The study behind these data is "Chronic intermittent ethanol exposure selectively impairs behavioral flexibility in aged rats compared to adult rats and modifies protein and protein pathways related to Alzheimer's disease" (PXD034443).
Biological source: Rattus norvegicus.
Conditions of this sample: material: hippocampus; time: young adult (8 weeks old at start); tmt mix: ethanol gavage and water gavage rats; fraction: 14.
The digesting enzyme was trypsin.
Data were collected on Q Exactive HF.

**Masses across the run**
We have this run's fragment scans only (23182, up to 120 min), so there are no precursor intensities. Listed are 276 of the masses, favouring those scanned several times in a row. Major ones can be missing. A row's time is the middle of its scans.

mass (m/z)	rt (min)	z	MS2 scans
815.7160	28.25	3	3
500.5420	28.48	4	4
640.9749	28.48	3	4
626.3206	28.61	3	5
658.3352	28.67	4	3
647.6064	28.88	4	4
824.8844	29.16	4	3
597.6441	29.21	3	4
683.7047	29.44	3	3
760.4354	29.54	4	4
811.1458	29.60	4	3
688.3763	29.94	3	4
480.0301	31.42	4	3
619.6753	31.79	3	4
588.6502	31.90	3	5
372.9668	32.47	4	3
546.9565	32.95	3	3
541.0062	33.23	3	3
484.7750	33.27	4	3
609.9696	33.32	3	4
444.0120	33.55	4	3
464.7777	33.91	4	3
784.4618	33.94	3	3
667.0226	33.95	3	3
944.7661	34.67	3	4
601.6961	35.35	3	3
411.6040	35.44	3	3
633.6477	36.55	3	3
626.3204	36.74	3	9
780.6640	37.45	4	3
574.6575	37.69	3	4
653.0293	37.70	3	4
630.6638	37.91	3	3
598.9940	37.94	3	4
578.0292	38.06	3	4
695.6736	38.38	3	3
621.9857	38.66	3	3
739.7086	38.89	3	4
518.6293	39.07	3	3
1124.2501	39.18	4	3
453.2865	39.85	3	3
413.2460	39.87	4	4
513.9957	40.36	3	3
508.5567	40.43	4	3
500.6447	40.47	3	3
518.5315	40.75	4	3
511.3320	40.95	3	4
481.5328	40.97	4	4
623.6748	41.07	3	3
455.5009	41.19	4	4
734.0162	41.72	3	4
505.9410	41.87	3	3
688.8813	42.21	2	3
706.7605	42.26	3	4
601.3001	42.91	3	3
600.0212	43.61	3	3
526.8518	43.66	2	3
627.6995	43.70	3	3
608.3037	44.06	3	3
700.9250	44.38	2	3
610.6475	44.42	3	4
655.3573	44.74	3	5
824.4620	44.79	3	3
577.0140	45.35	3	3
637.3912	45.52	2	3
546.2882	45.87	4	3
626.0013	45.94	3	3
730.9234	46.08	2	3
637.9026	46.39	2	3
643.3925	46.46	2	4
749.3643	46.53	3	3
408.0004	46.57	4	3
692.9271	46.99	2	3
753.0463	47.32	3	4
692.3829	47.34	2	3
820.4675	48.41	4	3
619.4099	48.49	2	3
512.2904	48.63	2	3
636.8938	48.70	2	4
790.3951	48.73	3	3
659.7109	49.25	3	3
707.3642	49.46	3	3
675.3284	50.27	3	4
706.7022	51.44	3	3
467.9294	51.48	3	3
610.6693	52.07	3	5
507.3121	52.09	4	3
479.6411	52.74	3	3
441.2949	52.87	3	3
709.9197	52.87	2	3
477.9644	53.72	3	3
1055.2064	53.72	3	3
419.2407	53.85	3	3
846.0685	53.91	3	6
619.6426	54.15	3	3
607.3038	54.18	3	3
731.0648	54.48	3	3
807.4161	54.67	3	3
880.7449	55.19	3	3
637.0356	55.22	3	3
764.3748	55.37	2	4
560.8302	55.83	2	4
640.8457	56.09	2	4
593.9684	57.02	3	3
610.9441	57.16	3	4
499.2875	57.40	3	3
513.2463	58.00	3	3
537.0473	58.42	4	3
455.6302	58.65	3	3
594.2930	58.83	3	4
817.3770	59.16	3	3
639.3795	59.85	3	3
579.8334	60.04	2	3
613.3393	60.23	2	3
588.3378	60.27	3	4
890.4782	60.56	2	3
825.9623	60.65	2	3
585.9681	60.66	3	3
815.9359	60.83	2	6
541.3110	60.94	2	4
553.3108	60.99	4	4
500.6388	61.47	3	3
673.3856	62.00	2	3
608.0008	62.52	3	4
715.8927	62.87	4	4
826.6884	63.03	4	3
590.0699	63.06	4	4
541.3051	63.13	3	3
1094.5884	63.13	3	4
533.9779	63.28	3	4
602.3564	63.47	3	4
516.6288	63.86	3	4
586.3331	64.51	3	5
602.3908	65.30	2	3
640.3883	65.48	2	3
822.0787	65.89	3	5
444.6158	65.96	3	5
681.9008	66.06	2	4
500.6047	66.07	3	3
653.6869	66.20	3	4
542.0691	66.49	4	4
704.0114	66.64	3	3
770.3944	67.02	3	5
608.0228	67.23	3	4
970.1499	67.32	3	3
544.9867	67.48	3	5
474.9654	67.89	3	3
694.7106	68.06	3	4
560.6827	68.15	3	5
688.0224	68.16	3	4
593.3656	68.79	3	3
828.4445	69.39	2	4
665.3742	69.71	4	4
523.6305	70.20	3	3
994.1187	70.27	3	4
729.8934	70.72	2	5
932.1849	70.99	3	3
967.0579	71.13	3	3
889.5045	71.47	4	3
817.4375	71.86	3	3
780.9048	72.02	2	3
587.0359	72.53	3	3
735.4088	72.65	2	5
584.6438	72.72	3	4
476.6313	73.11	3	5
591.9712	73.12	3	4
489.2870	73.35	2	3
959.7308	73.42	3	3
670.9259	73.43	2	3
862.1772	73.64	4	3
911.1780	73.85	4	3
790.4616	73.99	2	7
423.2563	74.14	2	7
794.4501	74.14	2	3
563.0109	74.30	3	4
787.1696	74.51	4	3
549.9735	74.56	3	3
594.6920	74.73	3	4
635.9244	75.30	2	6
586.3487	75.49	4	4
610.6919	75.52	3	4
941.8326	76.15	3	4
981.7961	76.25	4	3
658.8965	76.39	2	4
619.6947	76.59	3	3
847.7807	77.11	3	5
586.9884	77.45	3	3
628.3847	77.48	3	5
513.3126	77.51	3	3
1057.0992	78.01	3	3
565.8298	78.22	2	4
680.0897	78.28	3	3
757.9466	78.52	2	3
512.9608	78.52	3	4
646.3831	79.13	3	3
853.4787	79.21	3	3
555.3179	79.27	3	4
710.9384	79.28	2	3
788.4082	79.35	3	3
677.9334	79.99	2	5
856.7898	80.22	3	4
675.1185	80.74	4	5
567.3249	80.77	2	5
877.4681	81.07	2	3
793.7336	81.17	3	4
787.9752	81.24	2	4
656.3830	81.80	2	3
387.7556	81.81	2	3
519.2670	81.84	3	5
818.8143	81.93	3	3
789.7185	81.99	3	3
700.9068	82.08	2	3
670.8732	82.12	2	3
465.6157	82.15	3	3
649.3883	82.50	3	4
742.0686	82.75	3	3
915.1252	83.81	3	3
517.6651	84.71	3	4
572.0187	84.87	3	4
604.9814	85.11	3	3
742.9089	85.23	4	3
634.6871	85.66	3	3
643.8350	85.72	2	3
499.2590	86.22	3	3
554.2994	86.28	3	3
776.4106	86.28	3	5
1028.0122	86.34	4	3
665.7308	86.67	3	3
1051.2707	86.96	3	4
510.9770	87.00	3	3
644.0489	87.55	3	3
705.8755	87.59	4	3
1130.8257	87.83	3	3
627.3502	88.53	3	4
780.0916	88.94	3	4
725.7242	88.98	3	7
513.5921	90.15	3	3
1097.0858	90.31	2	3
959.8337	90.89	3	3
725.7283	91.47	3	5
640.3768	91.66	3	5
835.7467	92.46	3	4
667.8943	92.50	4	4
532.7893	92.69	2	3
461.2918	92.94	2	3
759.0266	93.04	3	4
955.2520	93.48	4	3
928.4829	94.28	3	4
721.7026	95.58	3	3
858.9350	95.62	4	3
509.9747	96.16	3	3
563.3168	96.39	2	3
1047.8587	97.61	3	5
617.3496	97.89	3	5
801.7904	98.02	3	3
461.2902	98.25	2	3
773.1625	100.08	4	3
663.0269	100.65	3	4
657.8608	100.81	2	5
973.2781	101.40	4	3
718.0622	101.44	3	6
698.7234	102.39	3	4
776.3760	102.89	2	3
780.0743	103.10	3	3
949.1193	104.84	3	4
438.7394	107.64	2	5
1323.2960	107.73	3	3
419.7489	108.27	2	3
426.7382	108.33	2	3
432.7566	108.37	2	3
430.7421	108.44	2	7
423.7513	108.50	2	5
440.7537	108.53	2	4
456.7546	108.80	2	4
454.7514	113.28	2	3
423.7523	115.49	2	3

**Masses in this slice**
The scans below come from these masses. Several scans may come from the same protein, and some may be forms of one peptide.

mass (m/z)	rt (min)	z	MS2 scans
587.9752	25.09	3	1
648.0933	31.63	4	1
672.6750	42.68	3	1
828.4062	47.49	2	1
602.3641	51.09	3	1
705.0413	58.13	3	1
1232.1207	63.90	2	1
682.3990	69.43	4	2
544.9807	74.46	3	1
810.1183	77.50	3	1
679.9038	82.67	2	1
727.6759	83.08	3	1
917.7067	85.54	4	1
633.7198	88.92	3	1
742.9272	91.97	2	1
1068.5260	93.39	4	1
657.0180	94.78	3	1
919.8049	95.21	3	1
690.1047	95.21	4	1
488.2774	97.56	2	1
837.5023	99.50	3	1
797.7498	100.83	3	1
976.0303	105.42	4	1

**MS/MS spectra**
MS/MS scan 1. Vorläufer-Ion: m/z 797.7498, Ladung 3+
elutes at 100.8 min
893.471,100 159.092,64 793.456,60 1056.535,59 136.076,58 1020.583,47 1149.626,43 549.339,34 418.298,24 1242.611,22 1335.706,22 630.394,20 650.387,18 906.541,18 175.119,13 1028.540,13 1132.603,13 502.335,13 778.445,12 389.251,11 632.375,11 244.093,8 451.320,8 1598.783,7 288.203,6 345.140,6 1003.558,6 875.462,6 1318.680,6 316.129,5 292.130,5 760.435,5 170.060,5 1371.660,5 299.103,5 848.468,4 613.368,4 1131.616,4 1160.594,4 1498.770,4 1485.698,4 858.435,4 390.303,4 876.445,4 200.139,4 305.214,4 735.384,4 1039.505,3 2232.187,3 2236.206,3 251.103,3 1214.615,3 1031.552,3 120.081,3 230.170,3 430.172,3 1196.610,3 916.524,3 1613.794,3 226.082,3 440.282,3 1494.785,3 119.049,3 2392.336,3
Match: [TMTpro]-LMTQDYWENLYQLTLR (99%)
Peaks accounted for: 136.076 = Y immonium, 159.092 = W immonium, 175.119 = y1, 244.093 = int(QD), 288.203 = y2, 292.130 = int(YQ), 305.214 = whole tag, 316.129 = int(WE), 345.140 = int(TQD), 389.251 = y3, 390.303 = a1, 418.298 = b1, 430.172 = int(WEN), 502.335 = y4, 549.339 = b2, 613.368 = y5-NH3, 630.394 = y5, 632.375 = b3-H2O, 650.387 = b3, 760.435 = b4-H2O, 778.445 = b4, 793.456 = y6, 875.462 = b5-H2O, 876.445 = b5-NH3, 893.471 = b5, 906.541 = y7, 1003.558 = y8-NH3, 1020.583 = y8, 1028.540 = a6, 1039.505 = b6-NH3, 1056.535 = b6, 1131.616 = y9-H2O, 1132.603 = y9-NH3, 1149.626 = y9, 1214.615 = a7, 1242.611 = b7, 1318.680 = y10-NH3, 1335.706 = y10, 1371.660 = b8, 1485.698 = b9, 1498.770 = y11, 1598.783 = b10, 1613.794 = y12

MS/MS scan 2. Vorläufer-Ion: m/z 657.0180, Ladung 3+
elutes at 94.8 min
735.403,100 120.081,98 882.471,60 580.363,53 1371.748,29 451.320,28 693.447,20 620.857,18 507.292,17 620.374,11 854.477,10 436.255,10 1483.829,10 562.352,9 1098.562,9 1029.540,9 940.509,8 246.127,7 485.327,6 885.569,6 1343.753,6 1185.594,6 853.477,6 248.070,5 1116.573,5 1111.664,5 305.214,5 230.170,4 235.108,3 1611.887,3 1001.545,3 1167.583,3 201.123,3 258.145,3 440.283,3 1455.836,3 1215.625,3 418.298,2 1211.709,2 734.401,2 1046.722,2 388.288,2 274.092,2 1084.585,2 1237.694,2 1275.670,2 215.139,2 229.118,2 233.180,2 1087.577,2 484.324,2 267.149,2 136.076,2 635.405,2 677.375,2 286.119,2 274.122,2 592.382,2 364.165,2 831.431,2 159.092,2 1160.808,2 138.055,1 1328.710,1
Match: [TMTpro]-MAIDFFSC[Carbamidomethyl]IEK[TMTpro] (99%)
Peaks accounted for: 120.081 = F immonium, 201.123 = int(ID-CO), 229.118 = int(ID), 235.108 = int(FS), 246.127 = int(C[Carbamidomethyl]I-CO), 248.070 = int(SC[Carbamidomethyl]), 274.122 = int(C[Carbamidomethyl]I), 305.214 = whole tag, 436.255 = b1, 451.320 = y1, 507.292 = b2, 562.352 = y2-H2O, 580.363 = y2, 592.382 = a3, 620.374 = b3, 693.447 = y3, 735.403 = b4, 853.477 = y4, 854.477 = a5, 882.471 = b5, 940.509 = y5, 1001.545 = a6, 1029.540 = b6, 1087.577 = y6, 1098.562 = b7-H2O, 1116.573 = b7

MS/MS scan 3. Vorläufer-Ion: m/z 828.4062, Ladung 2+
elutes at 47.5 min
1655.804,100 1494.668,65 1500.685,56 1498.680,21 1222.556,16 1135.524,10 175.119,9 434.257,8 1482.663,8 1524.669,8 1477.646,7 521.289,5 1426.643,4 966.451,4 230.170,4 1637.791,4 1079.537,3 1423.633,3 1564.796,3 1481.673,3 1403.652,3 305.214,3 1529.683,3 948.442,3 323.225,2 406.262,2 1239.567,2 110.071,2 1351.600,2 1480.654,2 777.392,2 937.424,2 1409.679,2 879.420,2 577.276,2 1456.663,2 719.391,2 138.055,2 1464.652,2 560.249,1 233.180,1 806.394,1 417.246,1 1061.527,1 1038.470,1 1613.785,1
Match: [TMTpro]-ESPTC[Carbamidomethyl]SIC[Carbamidomethyl]LER (99%)
Peaks accounted for: 175.119 = y1, 305.214 = whole tag, 406.262 = a1, 417.246 = y3, 434.257 = b1, 521.289 = b2, 560.249 = y4-NH3, 577.276 = y4, 719.391 = b4, 777.392 = y6, 879.420 = b5, 937.424 = y7, 948.442 = b6-H2O, 966.451 = b6, 1038.470 = y8, 1061.527 = b7-H2O, 1079.537 = b7, 1135.524 = y9, 1222.556 = y10, 1239.567 = b8, 1655.804 = precursor

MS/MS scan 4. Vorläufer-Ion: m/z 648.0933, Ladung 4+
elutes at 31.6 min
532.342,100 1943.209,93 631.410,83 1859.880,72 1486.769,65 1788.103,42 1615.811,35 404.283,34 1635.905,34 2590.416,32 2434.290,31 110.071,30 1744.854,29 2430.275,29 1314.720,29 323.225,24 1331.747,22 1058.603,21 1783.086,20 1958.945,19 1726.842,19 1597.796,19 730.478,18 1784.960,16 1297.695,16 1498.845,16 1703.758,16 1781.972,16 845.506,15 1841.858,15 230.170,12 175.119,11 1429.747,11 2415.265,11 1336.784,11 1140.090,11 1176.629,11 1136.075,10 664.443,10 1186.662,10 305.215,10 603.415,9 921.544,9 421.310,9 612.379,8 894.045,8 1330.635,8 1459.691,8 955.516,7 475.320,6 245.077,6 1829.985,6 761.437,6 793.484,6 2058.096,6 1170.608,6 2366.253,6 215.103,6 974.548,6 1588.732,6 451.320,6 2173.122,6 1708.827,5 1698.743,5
Match: [TMTpro]-VQVVDEEGDQQHQEGK[TMTpro]R (99%)
Peaks accounted for: 110.071 = H immonium, 175.119 = y1, 215.103 = int(VD), 245.077 = int(DE), 305.215 = whole tag, 404.283 = b1, 532.342 = b2, 603.415 = a3, 631.410 = b3, 664.443 = y3, 730.478 = b4, 793.484 = y4, 845.506 = b5, 921.544 = y5, 974.548 = b6, 1058.603 = y6, 1186.662 = y7, 1297.695 = y8-NH3, 1314.720 = y8, 1429.747 = y9, 1486.769 = y10, 1597.796 = y11-H2O, 1615.811 = y11, 1726.842 = y12-H2O, 1744.854 = y12, 1841.858 = y13-H2O, 1859.880 = y13, 1958.945 = y14

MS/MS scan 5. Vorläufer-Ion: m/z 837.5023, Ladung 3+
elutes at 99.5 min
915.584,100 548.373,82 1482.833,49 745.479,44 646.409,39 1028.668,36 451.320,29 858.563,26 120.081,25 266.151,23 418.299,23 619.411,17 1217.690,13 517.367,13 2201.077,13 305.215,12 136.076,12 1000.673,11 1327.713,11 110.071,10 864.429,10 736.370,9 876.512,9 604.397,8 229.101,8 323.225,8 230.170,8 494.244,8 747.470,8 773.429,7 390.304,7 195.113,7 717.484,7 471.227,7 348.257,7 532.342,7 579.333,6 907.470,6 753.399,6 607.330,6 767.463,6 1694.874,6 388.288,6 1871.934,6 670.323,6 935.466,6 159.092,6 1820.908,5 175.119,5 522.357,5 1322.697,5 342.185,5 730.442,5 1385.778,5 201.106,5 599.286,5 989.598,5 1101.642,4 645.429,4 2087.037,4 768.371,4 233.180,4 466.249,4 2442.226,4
Match: [TMTpro]-IVEVLGIPPAPMLEQAPK[TMTpro] (99%)
Peaks accounted for: 195.113 = int(PP), 201.106 = int(PM-CO), 229.101 = int(PM), 266.151 = int(PPA), 305.215 = whole tag, 342.185 = int(PML), 390.304 = a1, 418.299 = b1, 451.320 = y1, 471.227 = int(PMLE), 494.244 = int(PPAPM), 517.367 = b2, 548.373 = y2, 599.286 = int(PMLEQ), 607.330 = int(PPAPML), 619.411 = y3, 646.409 = b3, 670.323 = int(PMLEQA), 717.484 = a4, 730.442 = y4-NH3, 745.479 = b4, 747.470 = y4, 858.563 = b5, 876.512 = y5, 915.584 = b6, 989.598 = y6, 1000.673 = a7, 1028.668 = b7, 1217.690 = y8, 1385.778 = y10, 1482.833 = y11

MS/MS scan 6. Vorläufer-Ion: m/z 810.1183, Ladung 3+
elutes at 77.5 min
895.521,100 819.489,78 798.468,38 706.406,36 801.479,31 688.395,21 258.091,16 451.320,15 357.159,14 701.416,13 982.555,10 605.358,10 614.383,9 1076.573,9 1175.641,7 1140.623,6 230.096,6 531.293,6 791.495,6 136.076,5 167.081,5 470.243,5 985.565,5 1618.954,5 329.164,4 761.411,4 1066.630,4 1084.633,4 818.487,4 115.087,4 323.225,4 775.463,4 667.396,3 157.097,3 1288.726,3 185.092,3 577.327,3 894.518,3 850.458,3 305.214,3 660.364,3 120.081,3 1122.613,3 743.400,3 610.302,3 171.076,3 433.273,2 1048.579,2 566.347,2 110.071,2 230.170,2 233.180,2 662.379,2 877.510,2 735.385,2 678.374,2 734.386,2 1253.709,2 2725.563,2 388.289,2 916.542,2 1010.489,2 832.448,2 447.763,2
Match: [TMTpro]-GATATLPC[Carbamidomethyl]VLGTSPPSYK[TMTpro] (99%)
Peaks accounted for: 136.076 = Y immonium, 157.097 = int(SP-CO), 167.081 = int(SP-H2O), 185.092 = int(SP), 230.096 = int(PC[Carbamidomethyl]-CO), 258.091 = int(PC[Carbamidomethyl]), 305.214 = whole tag, 357.159 = int(PC[Carbamidomethyl]V), 433.273 = b2, 451.320 = y1, 470.243 = int(LPC[Carbamidomethyl]V), 605.358 = b4, 614.383 = y2, 688.395 = b5-H2O, 701.416 = y3, 706.406 = b5, 791.495 = a6, 798.468 = y4, 801.479 = b6-H2O, 819.489 = b6, 877.510 = y5-H2O, 895.521 = y5, 916.542 = b7, 982.555 = y6, 1048.579 = a8, 1076.573 = b8, 1122.613 = y8-H2O, 1140.623 = y8, 1175.641 = b9, 1253.709 = y9, 1288.726 = b10

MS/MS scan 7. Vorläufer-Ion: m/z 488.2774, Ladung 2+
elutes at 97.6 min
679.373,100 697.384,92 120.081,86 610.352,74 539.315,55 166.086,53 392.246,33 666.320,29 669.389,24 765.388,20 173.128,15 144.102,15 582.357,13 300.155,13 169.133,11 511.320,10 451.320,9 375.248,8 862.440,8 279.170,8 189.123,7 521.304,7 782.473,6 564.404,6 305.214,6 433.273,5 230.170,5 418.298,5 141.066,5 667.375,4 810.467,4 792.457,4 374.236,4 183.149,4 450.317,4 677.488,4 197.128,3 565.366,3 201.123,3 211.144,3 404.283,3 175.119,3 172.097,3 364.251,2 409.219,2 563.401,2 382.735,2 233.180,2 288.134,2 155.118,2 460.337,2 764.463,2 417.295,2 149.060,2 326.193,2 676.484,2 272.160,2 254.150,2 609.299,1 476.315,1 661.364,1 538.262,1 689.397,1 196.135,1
Match: no confident match

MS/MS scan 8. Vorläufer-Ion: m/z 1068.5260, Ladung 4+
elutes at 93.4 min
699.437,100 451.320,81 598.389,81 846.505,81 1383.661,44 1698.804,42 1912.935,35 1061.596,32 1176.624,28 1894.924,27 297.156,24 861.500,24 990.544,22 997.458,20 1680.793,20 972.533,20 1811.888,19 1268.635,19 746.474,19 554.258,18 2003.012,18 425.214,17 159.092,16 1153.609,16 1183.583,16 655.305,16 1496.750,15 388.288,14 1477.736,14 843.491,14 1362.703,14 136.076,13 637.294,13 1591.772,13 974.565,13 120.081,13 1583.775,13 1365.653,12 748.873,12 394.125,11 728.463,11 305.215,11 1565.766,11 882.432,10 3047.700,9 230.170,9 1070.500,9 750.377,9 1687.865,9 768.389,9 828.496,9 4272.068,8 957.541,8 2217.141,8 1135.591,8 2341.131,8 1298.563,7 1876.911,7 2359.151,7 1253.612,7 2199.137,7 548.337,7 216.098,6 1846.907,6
Match: EALK[TMTpro]DEYDDLSDLTPAQQETLNDWDSQFTFK[TMTpro] (99%)
Peaks accounted for: 120.081 = F immonium, 136.076 = Y immonium, 159.092 = W immonium, 216.098 = int(SQ), 297.156 = int(PAQ), 305.215 = whole tag, 394.125 = int(YDD), 425.214 = int(PAQQ), 451.320 = y1, 548.337 = int(K[TMTpro]D), 554.258 = int(PAQQE), 598.389 = y2, 655.305 = int(PAQQET), 699.437 = y3, 728.463 = b4-H2O, 746.474 = b4, 748.873 = b10++, 828.496 = y4-H2O, 843.491 = b5-H2O, 846.505 = y4, 861.500 = b5, 957.541 = y5-NH3, 972.533 = b6-H2O, 974.565 = y5, 990.544 = b6, 1061.596 = y6, 1135.591 = b7-H2O, 1153.609 = b7, 1176.624 = y7, 1268.635 = b8, 1362.703 = y8, 1365.653 = b9-H2O, 1383.661 = b9, 1477.736 = y9, 1496.750 = b10, 1565.766 = b11-H2O, 1583.775 = b11, 1591.772 = y10, 1680.793 = b12-H2O, 1698.804 = b12, 1811.888 = b13, 1894.924 = b14-H2O, 1912.935 = b14, 2341.131 = y17-H2O, 2359.151 = y17

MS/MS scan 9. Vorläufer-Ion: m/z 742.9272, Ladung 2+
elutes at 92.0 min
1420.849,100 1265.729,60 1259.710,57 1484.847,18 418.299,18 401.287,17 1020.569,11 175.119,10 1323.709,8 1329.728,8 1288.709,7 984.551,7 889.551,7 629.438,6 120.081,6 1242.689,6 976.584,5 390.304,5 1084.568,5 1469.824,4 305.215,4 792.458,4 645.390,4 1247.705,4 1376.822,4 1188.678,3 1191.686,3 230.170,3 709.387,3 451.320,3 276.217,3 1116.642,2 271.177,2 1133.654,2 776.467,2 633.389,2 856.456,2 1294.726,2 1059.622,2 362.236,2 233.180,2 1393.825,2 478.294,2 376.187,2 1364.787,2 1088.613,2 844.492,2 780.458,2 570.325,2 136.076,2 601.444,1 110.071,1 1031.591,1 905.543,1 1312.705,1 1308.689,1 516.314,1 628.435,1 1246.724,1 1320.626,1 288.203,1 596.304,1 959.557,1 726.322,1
Match: [TMTpro]-GM[Oxidation]SIFLDILR (90%)
Peaks accounted for: 120.081 = F immonium, 175.119 = y1, 271.177 = y2-NH3, 288.203 = y2, 305.215 = whole tag, 362.236 = b1, 401.287 = y3, 516.314 = y4, 596.304 = b3, 645.390 = b4-CH4SO, 709.387 = b4, 776.467 = y6, 792.458 = b5-CH4SO, 856.456 = b5, 889.551 = y7, 905.543 = b6-CH4SO, 959.557 = y8-NH3, 976.584 = y8, 1020.569 = b7-CH4SO, 1059.622 = y9-CH4SO, 1084.568 = b7, 1133.654 = b8-CH4SO, 1484.847 = precursor

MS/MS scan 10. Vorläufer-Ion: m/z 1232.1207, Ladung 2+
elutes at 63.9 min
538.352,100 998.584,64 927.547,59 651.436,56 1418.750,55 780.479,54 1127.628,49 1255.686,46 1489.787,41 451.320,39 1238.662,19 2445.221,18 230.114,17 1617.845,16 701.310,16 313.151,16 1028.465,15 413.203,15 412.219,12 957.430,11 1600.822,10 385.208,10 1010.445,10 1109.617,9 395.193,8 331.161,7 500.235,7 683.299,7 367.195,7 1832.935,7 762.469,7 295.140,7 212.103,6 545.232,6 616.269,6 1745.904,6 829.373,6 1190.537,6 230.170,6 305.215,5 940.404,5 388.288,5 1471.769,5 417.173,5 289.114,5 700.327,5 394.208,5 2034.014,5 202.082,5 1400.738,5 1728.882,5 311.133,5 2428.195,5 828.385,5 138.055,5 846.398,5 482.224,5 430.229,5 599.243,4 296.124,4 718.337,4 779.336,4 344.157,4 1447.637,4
Match: QTTVSNSQQAYQEAFEISK[TMTpro] (99%)
Peaks accounted for: 202.082 = int(SN), 212.103 = b2-H2O, 230.114 = b2, 289.114 = int(SNS), 305.215 = whole tag, 313.151 = b3-H2O, 331.161 = b3, 344.157 = int(SQQ), 412.219 = b4-H2O, 413.203 = b4-NH3, 417.173 = int(SNSQ), 430.229 = b4, 451.320 = y1, 500.235 = b5-NH3, 538.352 = y2, 651.436 = y3, 700.327 = b7-H2O, 701.310 = b7-NH3, 718.337 = b7, 762.469 = y4-H2O, 780.479 = y4, 828.385 = b8-H2O, 829.373 = b8-NH3, 846.398 = b8, 927.547 = y5, 957.430 = b9-NH3, 998.584 = y6, 1028.465 = b10-NH3, 1109.617 = y7-H2O, 1127.628 = y7, 1190.537 = b11-H2O, 1238.662 = y8-NH3, 1255.686 = y8, 1400.738 = y9-H2O, 1418.750 = y9, 1447.637 = b13-H2O, 1471.769 = y10-H2O, 1489.787 = y10, 1600.822 = y11-NH3, 1617.845 = y11, 1728.882 = y12-NH3, 1745.904 = y12, 1832.935 = y13, 2034.014 = y15

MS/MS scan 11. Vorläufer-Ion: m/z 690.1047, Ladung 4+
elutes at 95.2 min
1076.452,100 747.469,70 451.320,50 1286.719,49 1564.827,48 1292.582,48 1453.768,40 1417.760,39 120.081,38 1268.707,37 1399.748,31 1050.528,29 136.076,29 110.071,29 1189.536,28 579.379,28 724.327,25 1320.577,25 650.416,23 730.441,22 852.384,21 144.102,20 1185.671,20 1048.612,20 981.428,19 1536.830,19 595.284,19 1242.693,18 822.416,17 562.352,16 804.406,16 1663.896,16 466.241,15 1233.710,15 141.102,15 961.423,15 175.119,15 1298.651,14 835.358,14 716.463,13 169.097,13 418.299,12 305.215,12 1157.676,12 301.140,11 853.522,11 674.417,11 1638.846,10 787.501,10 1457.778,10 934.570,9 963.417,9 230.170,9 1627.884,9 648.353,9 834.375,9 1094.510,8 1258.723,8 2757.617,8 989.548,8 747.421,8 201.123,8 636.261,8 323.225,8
Match: [TMTpro]-LQQLFNHTMFVLEQEEYQR (99%)
Peaks accounted for: 110.071 = H immonium, 120.081 = F immonium, 136.076 = Y immonium, 175.119 = y1, 305.215 = whole tag, 418.299 = b1, 466.241 = y3, 595.284 = y4, 674.417 = b3, 724.327 = y5, 787.501 = b4, 834.375 = y6-H2O, 835.358 = y6-NH3, 852.384 = y6, 934.570 = b5, 963.417 = y7-H2O, 981.428 = y7, 1048.612 = b6, 1094.510 = y8, 1157.676 = a7, 1185.671 = b7, 1258.723 = a8, 1268.707 = b8-H2O, 1286.719 = b8, 1399.748 = b9-H2O, 1417.760 = b9, 1536.830 = a10, 1564.827 = b10, 1663.896 = b11

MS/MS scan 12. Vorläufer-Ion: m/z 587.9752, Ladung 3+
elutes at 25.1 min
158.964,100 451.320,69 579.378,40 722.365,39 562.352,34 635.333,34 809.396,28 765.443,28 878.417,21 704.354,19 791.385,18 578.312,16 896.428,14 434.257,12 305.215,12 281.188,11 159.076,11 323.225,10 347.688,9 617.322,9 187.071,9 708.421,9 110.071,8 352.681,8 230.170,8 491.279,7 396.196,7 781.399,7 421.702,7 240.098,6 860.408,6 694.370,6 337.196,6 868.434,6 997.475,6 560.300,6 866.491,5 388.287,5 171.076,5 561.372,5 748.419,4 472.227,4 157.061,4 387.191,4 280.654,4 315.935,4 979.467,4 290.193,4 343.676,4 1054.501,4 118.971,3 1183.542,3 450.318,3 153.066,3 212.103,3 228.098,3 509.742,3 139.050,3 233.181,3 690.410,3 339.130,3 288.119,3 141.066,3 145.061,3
Match: [TMTpro]-EGSGSSSTGEQK[TMTpro] (99%)
Peaks accounted for: 141.066 = int(TG-H2O), 145.061 = int(GS), 159.076 = int(TG), 187.071 = int(GE), 288.119 = int(TGE), 290.193 = y2++, 305.215 = whole tag, 434.257 = b1, 451.320 = y1, 491.279 = b2, 560.300 = b3-H2O, 561.372 = y2-H2O, 562.352 = y2-NH3, 578.312 = b3, 579.378 = y2, 617.322 = b4-H2O, 635.333 = b4, 690.410 = y3-H2O, 694.370 = a5, 704.354 = b5-H2O, 708.421 = y3, 722.365 = b5, 748.419 = y4-NH3, 765.443 = y4, 781.399 = a6, 791.385 = b6-H2O, 809.396 = b6, 866.491 = y5, 868.434 = a7, 878.417 = b7-H2O, 896.428 = b7, 979.467 = b8-H2O, 997.475 = b8, 1054.501 = b9, 1183.542 = b10

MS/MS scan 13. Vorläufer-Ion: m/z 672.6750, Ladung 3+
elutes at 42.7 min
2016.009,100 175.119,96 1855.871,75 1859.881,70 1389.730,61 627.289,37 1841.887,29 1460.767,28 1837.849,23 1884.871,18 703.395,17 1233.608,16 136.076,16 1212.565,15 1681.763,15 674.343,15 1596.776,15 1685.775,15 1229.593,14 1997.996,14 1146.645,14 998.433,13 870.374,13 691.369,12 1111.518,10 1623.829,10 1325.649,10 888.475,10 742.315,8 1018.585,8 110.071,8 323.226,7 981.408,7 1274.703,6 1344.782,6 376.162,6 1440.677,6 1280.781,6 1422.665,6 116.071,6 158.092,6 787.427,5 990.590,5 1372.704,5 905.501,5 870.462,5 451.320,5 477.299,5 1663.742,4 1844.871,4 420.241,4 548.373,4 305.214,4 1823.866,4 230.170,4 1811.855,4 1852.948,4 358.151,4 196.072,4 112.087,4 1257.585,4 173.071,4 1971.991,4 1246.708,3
Match: unknown

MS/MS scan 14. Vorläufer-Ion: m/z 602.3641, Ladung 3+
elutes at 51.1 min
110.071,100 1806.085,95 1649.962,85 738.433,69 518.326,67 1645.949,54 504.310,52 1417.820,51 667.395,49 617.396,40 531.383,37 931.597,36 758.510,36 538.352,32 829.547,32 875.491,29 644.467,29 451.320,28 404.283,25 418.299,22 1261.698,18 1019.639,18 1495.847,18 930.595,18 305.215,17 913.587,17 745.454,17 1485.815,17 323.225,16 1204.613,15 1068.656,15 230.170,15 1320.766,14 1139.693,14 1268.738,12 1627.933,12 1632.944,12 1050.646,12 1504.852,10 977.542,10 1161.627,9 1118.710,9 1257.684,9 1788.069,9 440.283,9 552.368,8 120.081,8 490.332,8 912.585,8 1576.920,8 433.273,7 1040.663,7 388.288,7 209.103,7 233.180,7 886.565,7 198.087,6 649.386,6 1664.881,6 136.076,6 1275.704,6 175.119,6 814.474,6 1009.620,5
Match: [TMTpro]-LILNATHAESK[TMTpro] (99%)
Peaks accounted for: 110.071 = H immonium, 305.215 = whole tag, 418.299 = b1, 451.320 = y1, 531.383 = b2, 538.352 = y2, 644.467 = b3, 649.386 = y3-H2O, 667.395 = y3, 738.433 = y4, 758.510 = b4, 829.547 = b5, 875.491 = y5, 912.585 = b6-H2O, 930.595 = b6, 1161.627 = y8, 1257.684 = y9-NH3

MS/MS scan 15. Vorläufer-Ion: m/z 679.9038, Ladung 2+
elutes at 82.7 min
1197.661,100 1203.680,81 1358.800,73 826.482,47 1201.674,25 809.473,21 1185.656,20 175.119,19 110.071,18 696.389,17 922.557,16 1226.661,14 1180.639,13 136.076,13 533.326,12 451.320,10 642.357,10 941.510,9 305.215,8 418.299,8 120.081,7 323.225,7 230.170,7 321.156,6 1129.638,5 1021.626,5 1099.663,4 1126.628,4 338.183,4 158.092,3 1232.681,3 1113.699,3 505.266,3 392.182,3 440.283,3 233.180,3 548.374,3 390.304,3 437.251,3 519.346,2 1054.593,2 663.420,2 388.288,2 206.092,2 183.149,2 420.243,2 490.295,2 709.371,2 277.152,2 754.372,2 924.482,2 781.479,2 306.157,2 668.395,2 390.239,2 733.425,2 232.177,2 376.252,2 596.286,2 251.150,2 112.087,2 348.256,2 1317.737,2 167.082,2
Match: [TMTpro]-IDYILVYR (99%)
Peaks accounted for: 112.087 = R-NH3 immonium, 136.076 = Y immonium, 158.092 = y1-NH3, 175.119 = y1, 305.215 = whole tag, 321.156 = y2-NH3, 338.183 = y2, 390.239 = int(YIL), 390.304 = a1, 392.182 = int(DYI), 418.299 = b1, 437.251 = y3, 505.266 = int(DYIL), 533.326 = b2, 663.420 = y5, 668.395 = a3, 696.389 = b3, 781.479 = a4, 809.473 = b4, 826.482 = y6, 922.557 = b5, 924.482 = y7-NH3, 941.510 = y7, 1021.626 = b6, 1358.800 = precursor

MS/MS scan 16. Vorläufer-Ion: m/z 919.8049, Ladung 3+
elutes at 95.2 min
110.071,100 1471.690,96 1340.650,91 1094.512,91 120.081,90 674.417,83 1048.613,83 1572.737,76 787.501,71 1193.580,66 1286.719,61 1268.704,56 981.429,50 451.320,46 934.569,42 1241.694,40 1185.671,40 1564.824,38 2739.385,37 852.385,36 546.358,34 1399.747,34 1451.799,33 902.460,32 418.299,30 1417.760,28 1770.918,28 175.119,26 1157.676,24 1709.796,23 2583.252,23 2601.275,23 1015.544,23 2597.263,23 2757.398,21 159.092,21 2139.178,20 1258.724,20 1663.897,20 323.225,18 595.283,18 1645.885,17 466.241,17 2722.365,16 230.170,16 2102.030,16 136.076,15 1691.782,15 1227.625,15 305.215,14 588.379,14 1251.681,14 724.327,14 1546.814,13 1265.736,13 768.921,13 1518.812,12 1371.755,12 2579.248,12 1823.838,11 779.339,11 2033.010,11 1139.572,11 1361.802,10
Same neutral mass as scan 11, in a different charge state and at about the same time. Shared peaks include that scan's b11, y1, y3, y4, y5, y6, y7 and y8.
Match: [TMTpro]-LQQLFNHTMFVLEQEEYQR (99%)
Peaks accounted for: 110.071 = H immonium, 120.081 = F immonium, 136.076 = Y immonium, 175.119 = y1, 305.215 = whole tag, 418.299 = b1, 466.241 = y3, 546.358 = b2, 595.283 = y4, 674.417 = b3, 724.327 = y5, 787.501 = b4, 852.385 = y6, 934.569 = b5, 981.429 = y7, 1048.613 = b6, 1094.512 = y8, 1157.676 = a7, 1185.671 = b7, 1193.580 = y9, 1258.724 = a8, 1268.704 = b8-H2O, 1286.719 = b8, 1340.650 = y10, 1399.747 = b9-H2O, 1417.760 = b9, 1471.690 = y11, 1546.814 = b10-H2O, 1564.824 = b10, 1572.737 = y12, 1645.885 = b11-H2O, 1663.897 = b11, 1691.782 = y13-H2O, 1709.796 = y13, 1823.838 = y14, 2757.398 = precursor

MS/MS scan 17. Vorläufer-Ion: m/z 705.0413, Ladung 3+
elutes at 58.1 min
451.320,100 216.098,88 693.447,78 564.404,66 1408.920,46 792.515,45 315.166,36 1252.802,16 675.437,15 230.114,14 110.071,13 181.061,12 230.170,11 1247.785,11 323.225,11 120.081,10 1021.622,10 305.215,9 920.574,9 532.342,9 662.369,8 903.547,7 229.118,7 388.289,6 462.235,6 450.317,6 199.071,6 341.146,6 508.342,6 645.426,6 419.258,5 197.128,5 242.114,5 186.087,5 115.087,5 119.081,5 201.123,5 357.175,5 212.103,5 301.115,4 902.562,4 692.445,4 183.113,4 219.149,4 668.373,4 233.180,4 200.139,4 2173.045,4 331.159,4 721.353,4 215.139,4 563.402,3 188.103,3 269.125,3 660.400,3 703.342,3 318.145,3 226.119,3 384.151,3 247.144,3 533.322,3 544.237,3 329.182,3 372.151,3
Match: SQVFSTAADGQTQVEIK[TMTpro] (99%)
Peaks accounted for: 120.081 = F immonium, 186.087 = int(GQ), 188.103 = a2, 199.071 = b2-NH3, 201.123 = int(VE-CO), 212.103 = int(QT-H2O), 216.098 = b2, 219.149 = int(VF-CO), 229.118 = int(VE), 230.114 = int(QT), 247.144 = int(VF), 301.115 = int(DGQ), 305.215 = whole tag, 315.166 = b3, 329.182 = int(TQV), 331.159 = int(STAA), 357.175 = int(QVE), 372.151 = int(ADGQ), 451.320 = y1, 462.235 = b4, 564.404 = y2, 675.437 = y3-H2O, 693.447 = y3, 703.342 = b7-H2O, 721.353 = b7, 792.515 = y4, 902.562 = y5-H2O, 903.547 = y5-NH3, 920.574 = y5, 1021.622 = y6

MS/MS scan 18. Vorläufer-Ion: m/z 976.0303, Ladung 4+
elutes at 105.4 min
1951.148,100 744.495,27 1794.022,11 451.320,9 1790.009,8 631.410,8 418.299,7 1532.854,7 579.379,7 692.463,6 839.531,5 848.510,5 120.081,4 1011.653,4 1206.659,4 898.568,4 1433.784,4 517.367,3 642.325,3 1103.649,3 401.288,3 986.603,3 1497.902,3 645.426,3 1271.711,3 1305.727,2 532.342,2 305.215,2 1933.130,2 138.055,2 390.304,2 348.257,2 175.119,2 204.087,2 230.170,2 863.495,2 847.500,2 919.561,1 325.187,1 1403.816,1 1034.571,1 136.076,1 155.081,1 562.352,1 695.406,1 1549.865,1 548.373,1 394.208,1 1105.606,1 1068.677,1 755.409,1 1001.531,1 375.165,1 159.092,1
Match: [TMTpro]-NLVLPGIGSFTIIDGNQVSGEDVGNNFFLQK[TMTpro] (90%)
Peaks accounted for: 120.081 = F immonium, 305.215 = whole tag, 325.187 = int(PGIG), 451.320 = y1, 532.342 = b2, 562.352 = y2-NH3, 579.379 = y2, 631.410 = b3, 692.463 = y3, 744.495 = b4, 839.531 = y4, 898.568 = b6, 986.603 = y5, 1011.653 = b7, 1068.677 = b8, 1271.711 = y8, 1403.816 = b11

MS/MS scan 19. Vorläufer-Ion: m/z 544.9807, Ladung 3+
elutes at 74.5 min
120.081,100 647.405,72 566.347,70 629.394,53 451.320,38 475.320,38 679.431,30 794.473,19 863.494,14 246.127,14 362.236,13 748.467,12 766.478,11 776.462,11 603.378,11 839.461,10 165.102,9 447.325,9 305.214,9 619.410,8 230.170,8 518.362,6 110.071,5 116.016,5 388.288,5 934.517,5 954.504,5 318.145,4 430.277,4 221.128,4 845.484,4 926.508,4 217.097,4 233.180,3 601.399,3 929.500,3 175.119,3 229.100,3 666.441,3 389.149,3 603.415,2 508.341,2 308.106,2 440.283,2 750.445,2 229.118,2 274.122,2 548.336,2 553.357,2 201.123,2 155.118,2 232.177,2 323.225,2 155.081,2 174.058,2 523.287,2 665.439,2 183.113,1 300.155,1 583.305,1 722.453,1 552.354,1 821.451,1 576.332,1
Match: [TMTpro]-GLATFC[Carbamidomethyl]LDK[TMTpro] (99%)
Peaks accounted for: 120.081 = F immonium, 201.123 = int(LD-CO), 229.118 = int(LD), 246.127 = int(C[Carbamidomethyl]L-CO), 274.122 = int(C[Carbamidomethyl]L), 305.214 = whole tag, 308.106 = int(FC[Carbamidomethyl]), 362.236 = b1, 389.149 = int(C[Carbamidomethyl]LD), 447.325 = a2, 451.320 = y1, 475.320 = b2, 518.362 = a3, 548.336 = y2-H2O, 566.347 = y2, 619.410 = a4, 629.394 = b4-H2O, 647.405 = b4, 679.431 = y3, 766.478 = a5, 776.462 = b5-H2O, 794.473 = b5, 821.451 = y4-H2O, 839.461 = y4, 926.508 = a6, 954.504 = b6

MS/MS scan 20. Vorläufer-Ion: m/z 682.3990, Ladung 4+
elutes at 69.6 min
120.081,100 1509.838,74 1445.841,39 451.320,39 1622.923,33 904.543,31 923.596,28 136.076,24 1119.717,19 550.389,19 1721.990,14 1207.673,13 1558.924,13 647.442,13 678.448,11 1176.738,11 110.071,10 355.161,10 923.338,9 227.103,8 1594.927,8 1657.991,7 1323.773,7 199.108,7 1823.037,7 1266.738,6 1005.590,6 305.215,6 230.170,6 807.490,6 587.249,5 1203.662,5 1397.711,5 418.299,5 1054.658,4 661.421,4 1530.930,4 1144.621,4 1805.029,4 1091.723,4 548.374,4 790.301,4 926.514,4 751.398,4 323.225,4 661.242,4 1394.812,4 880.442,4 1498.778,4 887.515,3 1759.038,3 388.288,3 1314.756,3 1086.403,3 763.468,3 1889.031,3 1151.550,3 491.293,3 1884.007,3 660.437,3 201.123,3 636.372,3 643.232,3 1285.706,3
Match: [TMTpro]-WK[TMTpro]PVGM[Oxidation]ADLVTPEQVK[TMTpro] (99%)
Peaks accounted for: 199.108 = int(TP), 201.123 = int(VT), 227.103 = int(PE), 305.215 = whole tag, 355.161 = int(PEQ), 451.320 = y1, 491.293 = b1, 550.389 = y2, 587.249 = int(PVGM[Oxidation]AD), 660.437 = y3-H2O, 661.421 = y3-NH3, 678.448 = y3, 807.490 = y4, 887.515 = y5-NH3, 904.543 = y5, 923.596 = b2, 1005.590 = y6, 1091.723 = a4, 1119.717 = b4, 1176.738 = b5, 1314.756 = y9-H2O, 1323.773 = b6, 1394.812 = b7, 1445.841 = b8-CH4SO, 1509.838 = b8, 1558.924 = b9-CH4SO, 1594.927 = a9, 1622.923 = b9, 1657.991 = b10-CH4SO, 1721.990 = b10, 1759.038 = b11-CH4SO, 1805.029 = b11-H2O, 1823.037 = b11

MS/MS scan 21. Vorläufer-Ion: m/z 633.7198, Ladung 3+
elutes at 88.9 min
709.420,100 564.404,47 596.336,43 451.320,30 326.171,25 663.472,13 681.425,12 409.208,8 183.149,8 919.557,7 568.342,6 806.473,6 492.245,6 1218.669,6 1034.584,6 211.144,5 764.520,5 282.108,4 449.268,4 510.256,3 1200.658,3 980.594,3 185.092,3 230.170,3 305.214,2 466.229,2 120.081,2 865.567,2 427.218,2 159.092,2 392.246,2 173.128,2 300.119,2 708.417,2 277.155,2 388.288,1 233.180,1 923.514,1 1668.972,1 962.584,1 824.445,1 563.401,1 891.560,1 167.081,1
Match: [TMTpro]-SGFIPLDTTVLK[TMTpro] (99%)
Peaks accounted for: 120.081 = F immonium, 183.149 = int(IP-CO), 211.144 = int(IP), 305.214 = whole tag, 326.171 = int(PLD), 392.246 = b1, 427.218 = int(PLDT), 449.268 = b2, 451.320 = y1, 564.404 = y2, 568.342 = a3, 596.336 = b3, 663.472 = y3, 681.425 = a4, 709.420 = b4, 764.520 = y4, 806.473 = b5, 865.567 = y5, 891.560 = a6, 919.557 = b6, 962.584 = y6-H2O, 980.594 = y6, 1034.584 = b7, 1218.669 = b9-H2O

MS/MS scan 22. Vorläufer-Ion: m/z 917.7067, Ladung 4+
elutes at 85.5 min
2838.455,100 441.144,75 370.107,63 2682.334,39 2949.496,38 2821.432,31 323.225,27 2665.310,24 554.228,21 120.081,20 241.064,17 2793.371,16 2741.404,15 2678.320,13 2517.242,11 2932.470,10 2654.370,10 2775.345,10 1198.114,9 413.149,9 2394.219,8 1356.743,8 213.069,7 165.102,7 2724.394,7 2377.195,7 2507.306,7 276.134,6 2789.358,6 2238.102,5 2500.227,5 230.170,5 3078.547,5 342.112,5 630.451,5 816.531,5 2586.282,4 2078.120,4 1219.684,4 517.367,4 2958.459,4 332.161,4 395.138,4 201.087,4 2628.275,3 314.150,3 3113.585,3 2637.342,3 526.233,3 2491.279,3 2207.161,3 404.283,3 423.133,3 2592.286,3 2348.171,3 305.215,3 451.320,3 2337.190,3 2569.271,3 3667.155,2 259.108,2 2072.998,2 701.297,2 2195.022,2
Match: no confident match

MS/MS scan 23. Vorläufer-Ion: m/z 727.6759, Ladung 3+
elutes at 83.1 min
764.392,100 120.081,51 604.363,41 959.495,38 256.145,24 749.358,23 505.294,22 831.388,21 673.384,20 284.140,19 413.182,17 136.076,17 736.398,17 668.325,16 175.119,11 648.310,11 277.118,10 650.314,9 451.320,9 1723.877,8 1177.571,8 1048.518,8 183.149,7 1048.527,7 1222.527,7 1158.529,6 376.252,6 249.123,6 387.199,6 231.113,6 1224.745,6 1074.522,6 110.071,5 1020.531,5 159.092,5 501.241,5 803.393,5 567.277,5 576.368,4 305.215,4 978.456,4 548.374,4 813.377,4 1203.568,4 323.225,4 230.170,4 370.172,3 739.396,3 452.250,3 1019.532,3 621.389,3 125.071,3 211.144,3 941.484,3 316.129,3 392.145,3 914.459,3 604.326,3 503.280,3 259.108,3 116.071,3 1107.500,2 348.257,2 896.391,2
Match: [TMTpro]-M[Oxidation]DTYFEDPLTFNPDR (99%)
Peaks accounted for: 120.081 = F immonium, 136.076 = Y immonium, 175.119 = y1, 305.215 = whole tag, 370.172 = y3-NH3, 387.199 = y3, 392.145 = int(FED), 452.250 = b1, 501.241 = y4, 503.280 = b2-CH4SO, 567.277 = b2, 604.326 = b3-CH4SO, 648.310 = y5, 650.314 = b3-H2O, 668.325 = b3, 749.358 = y6, 803.393 = a4, 813.377 = b4-H2O, 831.388 = b4, 914.459 = b5-CH4SO, 941.484 = y8-H2O, 959.495 = y8, 978.456 = b5, 1074.522 = y9, 1107.500 = b6, 1158.529 = b7-CH4SO, 1203.568 = y10, 1222.527 = b7

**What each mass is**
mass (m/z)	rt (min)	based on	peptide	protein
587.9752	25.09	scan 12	[TMTpro]-EGSGSSSTGEQK[TMTpro]	Hspa9
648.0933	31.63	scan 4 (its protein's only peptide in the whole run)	[TMTpro]-VQVVDEEGDQQHQEGK[TMTpro]R	Sp3 (rests on one peptide)
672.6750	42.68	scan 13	no label	-
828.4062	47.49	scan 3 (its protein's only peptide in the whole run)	[TMTpro]-ESPTC[Carbamidomethyl]SIC[Carbamidomethyl]LER	Rnf112 (rests on one peptide)
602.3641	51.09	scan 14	[TMTpro]-LILNATHAESK[TMTpro]	Ywhab
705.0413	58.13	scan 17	SQVFSTAADGQTQVEIK[TMTpro]	Hspa9
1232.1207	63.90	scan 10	QTTVSNSQQAYQEAFEISK[TMTpro]	Ywhab
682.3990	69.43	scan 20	[TMTpro]-WK[TMTpro]PVGM[Oxidation]ADLVTPEQVK[TMTpro]	Dnajc6
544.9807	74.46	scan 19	[TMTpro]-GLATFC[Carbamidomethyl]LDK[TMTpro]	Pgrmc1 (or a close relative)
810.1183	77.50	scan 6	[TMTpro]-GATATLPC[Carbamidomethyl]VLGTSPPSYK[TMTpro]	Hapln2
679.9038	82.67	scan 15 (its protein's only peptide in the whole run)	[TMTpro]-IDYILVYR	Ano3 (rests on one peptide)
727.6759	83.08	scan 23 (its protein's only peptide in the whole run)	[TMTpro]-M[Oxidation]DTYFEDPLTFNPDR	Cyp46a1 (rests on one peptide)
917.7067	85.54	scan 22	no label	-
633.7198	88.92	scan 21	[TMTpro]-SGFIPLDTTVLK[TMTpro]	Dnajc6
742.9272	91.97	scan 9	[TMTpro]-GM[Oxidation]SIFLDILR	Necab1
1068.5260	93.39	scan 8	EALK[TMTpro]DEYDDLSDLTPAQQETLNDWDSQFTFK[TMTpro]	Pgrmc1
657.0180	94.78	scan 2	[TMTpro]-MAIDFFSC[Carbamidomethyl]IEK[TMTpro]	Atg2b
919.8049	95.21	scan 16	[TMTpro]-LQQLFNHTMFVLEQEEYQR	Myh14
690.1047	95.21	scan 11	[TMTpro]-LQQLFNHTMFVLEQEEYQR	Myh14
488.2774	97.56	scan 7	no label	-
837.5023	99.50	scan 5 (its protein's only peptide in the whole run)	[TMTpro]-IVEVLGIPPAPMLEQAPK[TMTpro]	a variant or close relative of Dyrk1a (rests on one peptide)
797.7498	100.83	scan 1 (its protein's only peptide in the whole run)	[TMTpro]-LMTQDYWENLYQLTLR	Scn3a (or a close relative) (rests on one peptide)
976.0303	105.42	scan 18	[TMTpro]-NLVLPGIGSFTIIDGNQVSGEDVGNNFFLQK[TMTpro]	Nae1

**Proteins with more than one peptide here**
- Scans 8 and 19: 2 peptides of Membrane-associated progesterone receptor component 1 (Pgrmc1, P70580). These scans cover residues 124-163 of its 195 residues. 1 of the peptides could also come from a close relative.
- Scans 10 and 14: 2 peptides of 14-3-3 protein beta/alpha (Ywhab, P35213). These scans cover residues 107-117 and 141-159 of its 246 residues.
- Scans 12 and 17: 2 peptides of Stress-70 protein, mitochondrial (Hspa9, P48721). These scans cover residues 469-485 and 660-671 of its 679 residues.
- Scans 20 and 21: 2 peptides of Auxilin (Dnajc6, A0A8I6AMT9). These scans cover residues 382-393 and 906-921 of its 968 residues.